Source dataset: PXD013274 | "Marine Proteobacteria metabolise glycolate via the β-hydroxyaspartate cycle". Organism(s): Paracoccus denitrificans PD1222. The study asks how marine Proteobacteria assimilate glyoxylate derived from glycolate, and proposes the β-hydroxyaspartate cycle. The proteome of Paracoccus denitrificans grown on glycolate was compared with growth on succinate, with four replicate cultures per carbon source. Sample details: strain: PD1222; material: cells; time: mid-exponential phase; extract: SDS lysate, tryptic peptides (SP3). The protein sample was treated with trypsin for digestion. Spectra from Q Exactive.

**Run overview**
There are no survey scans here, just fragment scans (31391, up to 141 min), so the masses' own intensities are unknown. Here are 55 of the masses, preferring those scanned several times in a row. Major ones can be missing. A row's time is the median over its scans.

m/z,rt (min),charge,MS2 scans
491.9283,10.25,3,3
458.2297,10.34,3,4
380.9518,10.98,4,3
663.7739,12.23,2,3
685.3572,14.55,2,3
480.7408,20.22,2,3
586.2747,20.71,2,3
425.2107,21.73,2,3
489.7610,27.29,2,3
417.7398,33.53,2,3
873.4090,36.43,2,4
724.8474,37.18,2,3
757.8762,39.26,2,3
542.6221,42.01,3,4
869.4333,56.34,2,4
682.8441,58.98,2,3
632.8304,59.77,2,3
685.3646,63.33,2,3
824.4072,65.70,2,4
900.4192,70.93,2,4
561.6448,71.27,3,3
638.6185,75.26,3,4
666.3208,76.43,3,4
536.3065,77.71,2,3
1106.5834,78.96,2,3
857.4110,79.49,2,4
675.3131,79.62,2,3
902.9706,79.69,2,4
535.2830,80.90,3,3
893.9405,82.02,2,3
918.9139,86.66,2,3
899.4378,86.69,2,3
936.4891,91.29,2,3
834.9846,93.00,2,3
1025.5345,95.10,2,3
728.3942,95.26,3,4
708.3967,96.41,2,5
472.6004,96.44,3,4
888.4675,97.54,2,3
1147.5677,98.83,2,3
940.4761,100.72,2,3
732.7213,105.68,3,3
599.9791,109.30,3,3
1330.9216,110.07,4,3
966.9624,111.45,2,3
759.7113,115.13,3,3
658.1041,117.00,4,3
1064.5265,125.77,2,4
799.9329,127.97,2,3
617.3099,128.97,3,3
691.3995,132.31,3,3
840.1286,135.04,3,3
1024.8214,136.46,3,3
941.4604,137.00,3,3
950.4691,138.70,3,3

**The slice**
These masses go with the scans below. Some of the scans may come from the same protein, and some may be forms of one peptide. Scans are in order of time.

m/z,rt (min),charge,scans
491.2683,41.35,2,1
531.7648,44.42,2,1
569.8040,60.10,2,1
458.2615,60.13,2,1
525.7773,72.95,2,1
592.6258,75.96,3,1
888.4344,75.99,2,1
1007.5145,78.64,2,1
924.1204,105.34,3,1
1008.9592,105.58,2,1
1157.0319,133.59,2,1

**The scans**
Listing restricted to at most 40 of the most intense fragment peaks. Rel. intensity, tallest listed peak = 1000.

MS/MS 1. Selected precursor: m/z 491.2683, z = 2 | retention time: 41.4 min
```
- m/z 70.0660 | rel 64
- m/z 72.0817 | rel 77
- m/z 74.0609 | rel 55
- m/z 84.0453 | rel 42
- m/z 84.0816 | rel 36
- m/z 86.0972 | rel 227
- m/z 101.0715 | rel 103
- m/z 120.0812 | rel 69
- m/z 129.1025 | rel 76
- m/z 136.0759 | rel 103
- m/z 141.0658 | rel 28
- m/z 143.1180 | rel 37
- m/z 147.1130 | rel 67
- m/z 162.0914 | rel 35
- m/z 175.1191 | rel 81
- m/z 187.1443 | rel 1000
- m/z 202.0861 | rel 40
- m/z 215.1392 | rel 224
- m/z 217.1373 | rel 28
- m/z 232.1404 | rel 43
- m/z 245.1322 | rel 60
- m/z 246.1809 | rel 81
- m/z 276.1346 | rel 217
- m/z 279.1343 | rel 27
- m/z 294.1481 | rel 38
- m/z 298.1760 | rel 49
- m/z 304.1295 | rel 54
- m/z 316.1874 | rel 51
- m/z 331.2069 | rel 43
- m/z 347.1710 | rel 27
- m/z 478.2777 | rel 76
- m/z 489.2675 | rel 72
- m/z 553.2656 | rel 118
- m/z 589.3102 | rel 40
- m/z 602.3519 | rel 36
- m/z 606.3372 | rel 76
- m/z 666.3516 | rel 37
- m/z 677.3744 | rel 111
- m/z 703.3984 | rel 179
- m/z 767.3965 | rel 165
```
Assigned peaks: 147.11: y1; 294.15: y2; 553.27: y5; 666.35: y6; 767.40: y7; 215.14: b2; 316.19: b3; 129.10: y1-H2O; 489.27: y5-CH4SO; 602.35: y6-CH4SO; 703.40: y7-CH4SO; 298.18: b3-H2O; 74.06: a1; 187.14: a2; 84.08: K-NH3 immonium; 86.10: L/I immonium
Best hit: TITLGTTM[+15.9949]K 99%
Source protein: TonB-dependent receptor (Pden_2610, A1B5A3)

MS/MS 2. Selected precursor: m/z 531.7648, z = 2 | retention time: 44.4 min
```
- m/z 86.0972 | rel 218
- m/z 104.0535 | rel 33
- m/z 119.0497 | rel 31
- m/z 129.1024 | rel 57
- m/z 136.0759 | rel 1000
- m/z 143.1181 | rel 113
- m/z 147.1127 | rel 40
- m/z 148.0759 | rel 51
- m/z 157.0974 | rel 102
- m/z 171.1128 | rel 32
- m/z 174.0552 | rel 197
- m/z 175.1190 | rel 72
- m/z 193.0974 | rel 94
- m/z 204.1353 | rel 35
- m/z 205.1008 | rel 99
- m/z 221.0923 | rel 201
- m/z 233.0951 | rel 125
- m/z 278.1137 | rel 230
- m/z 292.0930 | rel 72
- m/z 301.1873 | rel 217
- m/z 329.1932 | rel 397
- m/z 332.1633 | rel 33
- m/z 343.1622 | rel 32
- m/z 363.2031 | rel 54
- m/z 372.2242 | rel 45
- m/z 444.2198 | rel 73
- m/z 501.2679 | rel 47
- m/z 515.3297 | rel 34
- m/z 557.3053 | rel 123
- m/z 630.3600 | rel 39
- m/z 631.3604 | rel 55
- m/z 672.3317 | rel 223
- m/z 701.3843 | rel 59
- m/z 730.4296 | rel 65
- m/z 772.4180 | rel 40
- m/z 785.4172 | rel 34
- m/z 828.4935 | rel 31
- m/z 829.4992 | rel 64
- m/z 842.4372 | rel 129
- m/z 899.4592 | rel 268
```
Assigned peaks: 175.12: y1; 329.19: y3; 444.22: y4; 557.31: y5; 672.33: y6; 785.42: y7; 842.44: y8; 899.46: y9; 221.09: b2; 278.11: b3; 193.10: a2; 143.12: int(GL-CO); 171.11: int(GL); 343.16: int(GGLD); 86.10: L/I immonium; 136.08: Y immonium
Best hit: YGGLDIDGPR 99%
Source protein: Sel1 domain protein repeat-containing protein (Pden_4745, A1BBB2)

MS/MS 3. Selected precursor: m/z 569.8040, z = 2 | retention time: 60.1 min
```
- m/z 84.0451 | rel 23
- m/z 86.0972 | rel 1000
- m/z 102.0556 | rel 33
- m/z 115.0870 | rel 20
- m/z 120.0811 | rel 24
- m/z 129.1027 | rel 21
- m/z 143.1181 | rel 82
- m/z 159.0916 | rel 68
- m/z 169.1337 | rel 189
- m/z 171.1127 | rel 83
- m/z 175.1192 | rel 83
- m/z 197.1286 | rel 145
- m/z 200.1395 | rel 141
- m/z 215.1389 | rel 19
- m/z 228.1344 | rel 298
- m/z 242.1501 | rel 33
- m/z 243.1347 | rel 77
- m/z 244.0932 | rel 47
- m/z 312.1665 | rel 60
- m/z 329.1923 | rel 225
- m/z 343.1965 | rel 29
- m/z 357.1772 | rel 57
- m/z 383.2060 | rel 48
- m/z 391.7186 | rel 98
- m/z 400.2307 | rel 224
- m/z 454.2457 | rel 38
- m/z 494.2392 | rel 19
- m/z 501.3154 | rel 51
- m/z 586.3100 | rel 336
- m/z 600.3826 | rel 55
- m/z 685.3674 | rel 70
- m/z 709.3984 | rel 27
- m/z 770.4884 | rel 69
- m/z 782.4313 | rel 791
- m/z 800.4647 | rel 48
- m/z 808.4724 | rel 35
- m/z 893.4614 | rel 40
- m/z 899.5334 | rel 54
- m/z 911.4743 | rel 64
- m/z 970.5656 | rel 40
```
Assigned peaks: 175.12: y1; 329.19: y3; 400.23: y4; 586.31: y5; 343.20: y6^2; 782.43: y7; 391.72: y7^2; 911.47: y8; 228.13: b3; 357.18: b4; 312.17: y3-NH3; 383.21: y4-NH3; 893.46: y8-H2O; 200.14: a3; 143.12: int(GI-CO); 169.13: int(PV-CO); 171.11: int(GI); 197.13: int(PV); 215.14: int(IE-CO); 243.13: int(IE); 454.25: int(PVWA); 84.05: E-H2O immonium; 86.10: L/I immonium; 102.06: E immonium; 159.09: W immonium
Best hit: GGIEPVWAPGR 99%
Source protein: TonB-dependent receptor (Pden_2610, A1B5A3)

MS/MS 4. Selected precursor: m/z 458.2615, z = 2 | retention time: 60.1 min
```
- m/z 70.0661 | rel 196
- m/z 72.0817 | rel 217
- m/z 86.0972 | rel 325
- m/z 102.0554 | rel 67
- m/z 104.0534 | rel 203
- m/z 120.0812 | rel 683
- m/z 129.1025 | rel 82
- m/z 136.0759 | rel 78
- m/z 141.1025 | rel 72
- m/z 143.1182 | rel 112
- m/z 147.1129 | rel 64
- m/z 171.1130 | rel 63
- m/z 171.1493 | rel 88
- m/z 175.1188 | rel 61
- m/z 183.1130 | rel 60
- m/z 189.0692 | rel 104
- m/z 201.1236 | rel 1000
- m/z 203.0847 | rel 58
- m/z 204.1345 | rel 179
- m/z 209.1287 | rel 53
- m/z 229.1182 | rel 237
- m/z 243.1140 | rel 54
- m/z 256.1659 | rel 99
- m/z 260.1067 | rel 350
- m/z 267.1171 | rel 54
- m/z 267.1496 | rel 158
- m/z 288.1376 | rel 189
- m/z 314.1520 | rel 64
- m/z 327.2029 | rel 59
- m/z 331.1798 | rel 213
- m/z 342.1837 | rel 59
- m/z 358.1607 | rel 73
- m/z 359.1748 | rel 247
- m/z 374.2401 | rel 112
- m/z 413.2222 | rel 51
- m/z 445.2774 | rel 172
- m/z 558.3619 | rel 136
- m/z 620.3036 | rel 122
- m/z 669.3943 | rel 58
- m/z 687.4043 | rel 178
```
Assigned peaks: 147.11: y1; 204.13: y2; 374.24: y4; 445.28: y5; 558.36: y6; 687.40: y7; 229.12: b2; 358.16: b3; 129.10: y1-H2O; 669.39: y7-H2O; 201.12: a2; 86.10: L/I immonium; 102.06: E immonium
Best hit: DLEIAGLGK 99%
Source protein: Sel1 domain protein repeat-containing protein (Pden_4745, A1BBB2)

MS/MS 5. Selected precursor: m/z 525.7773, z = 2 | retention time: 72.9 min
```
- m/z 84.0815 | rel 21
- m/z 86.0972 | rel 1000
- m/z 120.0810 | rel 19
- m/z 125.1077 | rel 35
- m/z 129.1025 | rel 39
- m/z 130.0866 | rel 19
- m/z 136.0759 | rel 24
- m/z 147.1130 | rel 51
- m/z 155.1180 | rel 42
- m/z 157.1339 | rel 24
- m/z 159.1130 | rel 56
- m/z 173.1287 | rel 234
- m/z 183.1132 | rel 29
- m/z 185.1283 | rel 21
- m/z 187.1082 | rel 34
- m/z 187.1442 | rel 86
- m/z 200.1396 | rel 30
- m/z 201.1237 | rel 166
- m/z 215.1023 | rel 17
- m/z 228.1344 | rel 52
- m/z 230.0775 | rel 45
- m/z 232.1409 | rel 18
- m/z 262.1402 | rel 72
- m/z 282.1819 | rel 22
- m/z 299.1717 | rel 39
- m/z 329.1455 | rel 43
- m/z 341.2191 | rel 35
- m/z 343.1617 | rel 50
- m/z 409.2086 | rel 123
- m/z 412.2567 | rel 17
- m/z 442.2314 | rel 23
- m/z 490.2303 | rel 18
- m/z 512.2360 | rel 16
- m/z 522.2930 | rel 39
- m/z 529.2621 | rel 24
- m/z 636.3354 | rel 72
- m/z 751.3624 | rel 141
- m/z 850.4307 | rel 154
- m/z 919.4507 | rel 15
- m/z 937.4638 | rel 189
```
Assigned peaks: 147.11: y1; 262.14: y2; 409.21: y3; 522.29: y4; 636.34: y5; 751.36: y6; 850.43: y7; 937.46: y8; 201.12: b2; 529.26: b5; 129.10: y1-H2O; 130.09: y1-NH3; 919.45: y8-H2O; 183.11: b2-H2O; 282.18: b3-H2O; 512.24: b5-NH3; 173.13: a2; 159.11: int(SV-CO); 187.11: int(SV); 200.14: int(NL-CO); 215.10: int(VD); 228.13: int(NL); 230.08: int(DN); 329.15: int(VDN); 343.16: int(DNL); 442.23: int(VDNL); 490.23: int(DNLF); 84.08: K-NH3 immonium; 86.10: L/I immonium; 120.08: F immonium
Best hit: LSVDNLFDK 99%
Source protein: TonB-dependent receptor (Pden_2610, A1B5A3)

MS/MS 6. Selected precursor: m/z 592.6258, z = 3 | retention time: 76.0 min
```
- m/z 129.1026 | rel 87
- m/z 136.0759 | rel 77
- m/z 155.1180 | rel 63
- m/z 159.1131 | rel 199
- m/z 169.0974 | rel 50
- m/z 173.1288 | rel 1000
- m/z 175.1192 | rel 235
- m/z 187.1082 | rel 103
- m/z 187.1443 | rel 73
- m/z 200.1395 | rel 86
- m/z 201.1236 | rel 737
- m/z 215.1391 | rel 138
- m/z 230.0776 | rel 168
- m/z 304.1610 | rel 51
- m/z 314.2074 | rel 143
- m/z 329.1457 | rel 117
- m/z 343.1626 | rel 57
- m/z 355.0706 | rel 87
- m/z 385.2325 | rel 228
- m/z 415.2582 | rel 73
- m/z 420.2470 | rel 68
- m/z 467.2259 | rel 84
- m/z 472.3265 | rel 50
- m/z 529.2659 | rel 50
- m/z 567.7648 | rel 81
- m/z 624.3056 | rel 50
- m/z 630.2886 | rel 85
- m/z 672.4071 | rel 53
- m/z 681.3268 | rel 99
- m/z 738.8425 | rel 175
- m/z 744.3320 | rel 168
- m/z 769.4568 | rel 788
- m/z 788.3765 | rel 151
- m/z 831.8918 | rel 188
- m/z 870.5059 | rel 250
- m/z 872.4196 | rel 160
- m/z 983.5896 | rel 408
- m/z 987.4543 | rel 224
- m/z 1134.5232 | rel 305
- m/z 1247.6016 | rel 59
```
Against scan 5, the neutral mass is about 725.32 Da heavier. Recurring here: that scan's b2 and b5. Shifted by that mass: that scan's y1 to 872.42 (y6 here), y2 to 987.45 (y7 here), y3 to 1134.52 (y8 here), y4 to 1247.60 (y9 here).
Assigned peaks: 175.12: y1; 304.16: y2; 467.23: y3; 630.29: y4; 744.33: y5; 872.42: y6; 987.45: y7; 1134.52: y8; 567.76: y8^2; 1247.60: y9; 624.31: y9^2; 681.33: y10^2; 738.84: y11^2; 788.38: y12^2; 831.89: y13^2; 201.12: b2; 529.27: b5; 173.13: a2; 159.11: int(SV-CO); 169.10: int(SV-H2O); 187.11: int(SV); 230.08: int(DN); 329.15: int(VDN); 343.16: int(DNL); 136.08: Y immonium
Best hit: LSVDNLFDKNYYER 99%
Source protein: TonB-dependent receptor (Pden_2610, A1B5A3)
Probably co-isolated: TVLTPAELALR [z=2] - 314.21: b3; 415.26: b4; 472.33: y4; 672.41: y6; 769.46: y7; 870.51: y8; 983.59: y9

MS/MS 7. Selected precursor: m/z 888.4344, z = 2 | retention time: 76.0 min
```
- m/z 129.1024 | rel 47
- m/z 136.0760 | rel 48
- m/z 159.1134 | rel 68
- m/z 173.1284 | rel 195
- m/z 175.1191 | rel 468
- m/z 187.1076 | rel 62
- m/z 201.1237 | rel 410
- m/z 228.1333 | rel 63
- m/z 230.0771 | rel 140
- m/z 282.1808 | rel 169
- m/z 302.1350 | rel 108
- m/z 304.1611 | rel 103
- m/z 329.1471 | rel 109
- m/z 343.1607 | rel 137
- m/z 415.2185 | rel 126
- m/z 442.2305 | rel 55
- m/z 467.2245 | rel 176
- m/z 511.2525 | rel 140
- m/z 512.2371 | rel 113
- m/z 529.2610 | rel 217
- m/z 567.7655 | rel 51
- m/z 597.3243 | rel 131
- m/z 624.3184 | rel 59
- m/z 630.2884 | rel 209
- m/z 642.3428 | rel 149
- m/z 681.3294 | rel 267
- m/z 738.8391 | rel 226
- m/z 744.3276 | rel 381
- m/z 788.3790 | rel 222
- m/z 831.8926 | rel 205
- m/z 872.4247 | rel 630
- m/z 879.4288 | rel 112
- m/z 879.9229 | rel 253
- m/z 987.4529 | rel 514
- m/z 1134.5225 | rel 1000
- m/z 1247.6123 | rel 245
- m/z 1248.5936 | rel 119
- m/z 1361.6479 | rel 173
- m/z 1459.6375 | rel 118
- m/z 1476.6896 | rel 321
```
Same neutral mass as scan 6, in a different charge state and at about the same time. The peaks in common include that scan's y7, y8, y8^2, y9, y10^2, y11^2, y12^2 and y13^2.
Assigned peaks: 175.12: y1; 304.16: y2; 467.22: y3; 630.29: y4; 744.33: y5; 872.42: y6; 987.45: y7; 1134.52: y8; 567.77: y8^2; 1247.61: y9; 1361.65: y10; 681.33: y10^2; 1476.69: y11; 738.84: y11^2; 788.38: y12^2; 831.89: y13^2; 201.12: b2; 415.22: b4; 529.26: b5; 642.34: b6; 1459.64: y11-NH3; 282.18: b3-H2O; 511.25: b5-H2O; 512.24: b5-NH3; 173.13: a2; 879.43: precursor-H2O^2; 879.92: precursor-NH3^2; 159.11: int(SV-CO); 187.11: int(SV); 228.13: int(NL); 230.08: int(DN); 302.14: int(SVD); 329.15: int(VDN); 343.16: int(DNL); 442.23: int(VDNL); 136.08: Y immonium
Best hit: LSVDNLFDKNYYER 99%
Source protein: TonB-dependent receptor (Pden_2610, A1B5A3)

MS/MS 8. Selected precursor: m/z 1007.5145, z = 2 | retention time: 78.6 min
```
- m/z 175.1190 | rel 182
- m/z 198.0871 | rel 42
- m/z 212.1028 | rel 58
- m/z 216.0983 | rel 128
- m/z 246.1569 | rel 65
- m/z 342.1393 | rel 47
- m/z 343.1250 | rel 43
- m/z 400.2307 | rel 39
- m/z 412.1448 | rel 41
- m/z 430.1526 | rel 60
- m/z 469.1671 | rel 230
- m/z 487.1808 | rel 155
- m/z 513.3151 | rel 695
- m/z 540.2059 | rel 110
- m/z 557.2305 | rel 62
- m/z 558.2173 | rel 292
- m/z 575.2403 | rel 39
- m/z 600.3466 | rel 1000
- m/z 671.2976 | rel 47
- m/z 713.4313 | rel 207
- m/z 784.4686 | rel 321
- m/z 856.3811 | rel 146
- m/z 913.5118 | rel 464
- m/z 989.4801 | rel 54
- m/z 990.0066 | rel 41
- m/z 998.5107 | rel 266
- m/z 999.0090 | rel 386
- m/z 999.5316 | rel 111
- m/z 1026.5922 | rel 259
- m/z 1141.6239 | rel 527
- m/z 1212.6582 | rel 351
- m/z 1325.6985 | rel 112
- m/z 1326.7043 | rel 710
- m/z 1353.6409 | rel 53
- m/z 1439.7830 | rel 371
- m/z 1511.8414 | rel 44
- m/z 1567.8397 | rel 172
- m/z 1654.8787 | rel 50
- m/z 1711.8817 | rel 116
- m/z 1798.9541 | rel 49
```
Assigned peaks: 175.12: y1; 246.16: y2; 513.32: y5; 600.35: y6; 713.43: y7; 784.47: y8; 913.51: y9; 1026.59: y10; 1141.62: y11; 1212.66: y12; 1326.70: y13; 1439.78: y14; 1567.84: y16; 1654.88: y17; 216.10: b2; 575.24: b7; 198.09: b2-H2O; 342.14: b4-H2O; 343.13: b4-NH3; 430.15: b5-NH3; 487.18: b6-NH3; 557.23: b7-H2O; 558.22: b7-NH3; 671.30: b8-NH3; 856.38: b10-NH3; 998.51: precursor-H2O^2; 999.01: precursor-NH3^2
Best hit: QSSGSGALNADIEAISPGIAR 99%
Source protein: Sel1 domain protein repeat-containing protein (Pden_4745, A1BBB2)

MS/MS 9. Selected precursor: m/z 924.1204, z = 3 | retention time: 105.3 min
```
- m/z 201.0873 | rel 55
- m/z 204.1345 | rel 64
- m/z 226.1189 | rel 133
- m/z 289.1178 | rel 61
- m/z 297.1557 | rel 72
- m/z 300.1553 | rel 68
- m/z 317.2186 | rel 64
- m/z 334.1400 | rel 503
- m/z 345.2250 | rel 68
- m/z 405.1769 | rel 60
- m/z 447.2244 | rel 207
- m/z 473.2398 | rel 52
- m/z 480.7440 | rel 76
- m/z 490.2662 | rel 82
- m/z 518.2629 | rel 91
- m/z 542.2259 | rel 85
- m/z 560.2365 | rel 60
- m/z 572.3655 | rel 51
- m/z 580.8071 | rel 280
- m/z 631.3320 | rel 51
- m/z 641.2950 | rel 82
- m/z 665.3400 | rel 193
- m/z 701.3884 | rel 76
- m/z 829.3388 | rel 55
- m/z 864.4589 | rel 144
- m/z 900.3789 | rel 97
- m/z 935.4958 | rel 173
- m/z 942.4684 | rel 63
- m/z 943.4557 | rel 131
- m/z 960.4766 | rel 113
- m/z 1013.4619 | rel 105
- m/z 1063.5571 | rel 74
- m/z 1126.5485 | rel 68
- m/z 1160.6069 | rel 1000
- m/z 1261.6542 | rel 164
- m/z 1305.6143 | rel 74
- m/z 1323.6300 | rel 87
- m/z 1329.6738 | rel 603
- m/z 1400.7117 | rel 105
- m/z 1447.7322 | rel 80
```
Assigned peaks: 345.23: y3; 701.39: y6; 864.46: y7; 935.50: y8; 1063.56: y9; 1160.61: y10; 580.81: y10^2; 1261.65: y11; 631.33: y11^2; 1447.73: y12; 226.12: b2; 960.48: b9; 1323.63: b12; 560.24: b5-NH3; 942.47: b9-H2O; 943.46: b9-NH3; 1305.61: b12-H2O; 201.09: int(AE); 297.16: int(PQA)
Best hit: QPSYTVVNAYAEWTPQAYENLAVR 90%
Source protein: TonB-dependent receptor (Pden_2610, A1B5A3)

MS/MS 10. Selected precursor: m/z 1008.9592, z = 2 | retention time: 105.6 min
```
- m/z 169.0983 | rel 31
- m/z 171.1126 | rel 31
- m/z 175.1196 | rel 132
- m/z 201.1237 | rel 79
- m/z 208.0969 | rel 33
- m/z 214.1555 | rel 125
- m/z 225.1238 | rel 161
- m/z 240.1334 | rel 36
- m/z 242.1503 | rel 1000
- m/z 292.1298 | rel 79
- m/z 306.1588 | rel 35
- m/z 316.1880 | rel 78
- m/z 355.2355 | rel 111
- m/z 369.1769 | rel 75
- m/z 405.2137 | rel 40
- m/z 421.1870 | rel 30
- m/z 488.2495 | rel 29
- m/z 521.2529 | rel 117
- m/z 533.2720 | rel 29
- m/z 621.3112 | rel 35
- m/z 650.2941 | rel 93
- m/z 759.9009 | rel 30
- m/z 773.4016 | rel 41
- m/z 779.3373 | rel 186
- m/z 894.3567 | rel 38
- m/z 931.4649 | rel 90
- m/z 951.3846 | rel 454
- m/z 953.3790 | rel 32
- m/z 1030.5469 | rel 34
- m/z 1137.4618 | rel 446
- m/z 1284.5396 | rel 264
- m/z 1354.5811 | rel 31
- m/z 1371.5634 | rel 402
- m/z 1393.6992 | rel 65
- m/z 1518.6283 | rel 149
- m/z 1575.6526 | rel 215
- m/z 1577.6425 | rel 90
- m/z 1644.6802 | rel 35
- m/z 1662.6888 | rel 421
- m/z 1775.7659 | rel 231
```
Assigned peaks: 175.12: y1; 306.16: y2; 521.25: y4; 650.29: y5; 779.34: y6; 894.36: y7; 951.38: y8; 1137.46: y9; 1284.54: y10; 1371.56: y11; 1518.63: y12; 1575.65: y13; 1662.69: y14; 1775.77: y15; 242.15: b2; 355.24: b3; 1644.68: y14-H2O; 225.12: b2-NH3; 214.16: a2; 201.12: int(IS); 292.13: int(SGF); 405.21: int(ISGF); 421.19: int(SFW)
Best hit: LQISGFSFWGDEESQMR 99%
Source protein: Sel1 domain protein repeat-containing protein (Pden_4745, A1BBB2)

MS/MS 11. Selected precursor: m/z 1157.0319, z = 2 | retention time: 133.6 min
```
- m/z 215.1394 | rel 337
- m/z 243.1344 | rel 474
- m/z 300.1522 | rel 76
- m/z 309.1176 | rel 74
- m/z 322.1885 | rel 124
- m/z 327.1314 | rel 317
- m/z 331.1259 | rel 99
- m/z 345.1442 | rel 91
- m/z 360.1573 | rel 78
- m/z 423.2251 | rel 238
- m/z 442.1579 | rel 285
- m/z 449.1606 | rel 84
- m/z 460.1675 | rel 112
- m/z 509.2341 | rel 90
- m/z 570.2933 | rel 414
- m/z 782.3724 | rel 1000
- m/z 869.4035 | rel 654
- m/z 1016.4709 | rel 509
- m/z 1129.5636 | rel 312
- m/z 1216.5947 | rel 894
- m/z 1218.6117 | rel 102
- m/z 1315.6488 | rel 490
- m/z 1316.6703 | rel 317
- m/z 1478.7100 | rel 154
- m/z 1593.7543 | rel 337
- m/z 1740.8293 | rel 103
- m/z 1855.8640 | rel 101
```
Assigned peaks: 423.23: y3; 570.29: y4; 782.37: y6; 869.40: y7; 1016.47: y8; 1129.56: y9; 1216.59: y10; 1315.65: y11; 1478.71: y12; 1593.75: y13; 1740.83: y14; 1855.86: y15; 243.13: b2; 300.15: b3; 215.14: a2; 331.13: int(GSAD); 345.14: int(EGSA); 360.16: int(PDF)
Best hit: IEGSADFDYVSLFSPDFFEK 99%
Source protein: Sel1 domain protein repeat-containing protein (Pden_4745, A1BBB2)

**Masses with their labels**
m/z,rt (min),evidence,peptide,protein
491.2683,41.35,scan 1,TITLGTTM[+15.9949]K,TonB-dependent receptor (A1B5A3)
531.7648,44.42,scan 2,YGGLDIDGPR,Sel1 domain protein repeat-containing protein (A1BBB2)
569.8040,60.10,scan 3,GGIEPVWAPGR,TonB-dependent receptor (A1B5A3)
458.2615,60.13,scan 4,DLEIAGLGK,Sel1 domain protein repeat-containing protein (A1BBB2)
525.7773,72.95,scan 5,LSVDNLFDK,TonB-dependent receptor (A1B5A3)
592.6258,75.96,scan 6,LSVDNLFDKNYYER,TonB-dependent receptor (A1B5A3)
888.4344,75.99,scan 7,LSVDNLFDKNYYER,TonB-dependent receptor (A1B5A3)
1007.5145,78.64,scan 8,QSSGSGALNADIEAISPGIAR,Sel1 domain protein repeat-containing protein (A1BBB2)
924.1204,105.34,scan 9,QPSYTVVNAYAEWTPQAYENLAVR,TonB-dependent receptor (A1B5A3)
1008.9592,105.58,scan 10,LQISGFSFWGDEESQMR,Sel1 domain protein repeat-containing protein (A1BBB2)
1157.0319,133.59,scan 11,IEGSADFDYVSLFSPDFFEK,Sel1 domain protein repeat-containing protein (A1BBB2)

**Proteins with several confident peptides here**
- Scans 1, 3, 5, 6, 7 and 9: 5 peptides of TonB-dependent receptor (Pden_2610, A1B5A3). These scans cover residues 598-635 and 645-664 of its 665 residues.
- Scans 2, 4, 8, 10 and 11: 5 peptides of Sel1 domain protein repeat-containing protein (Pden_4745, A1BBB2). These scans cover residues 59-68, 75-83, 94-110 and 150-190 of its 519 residues.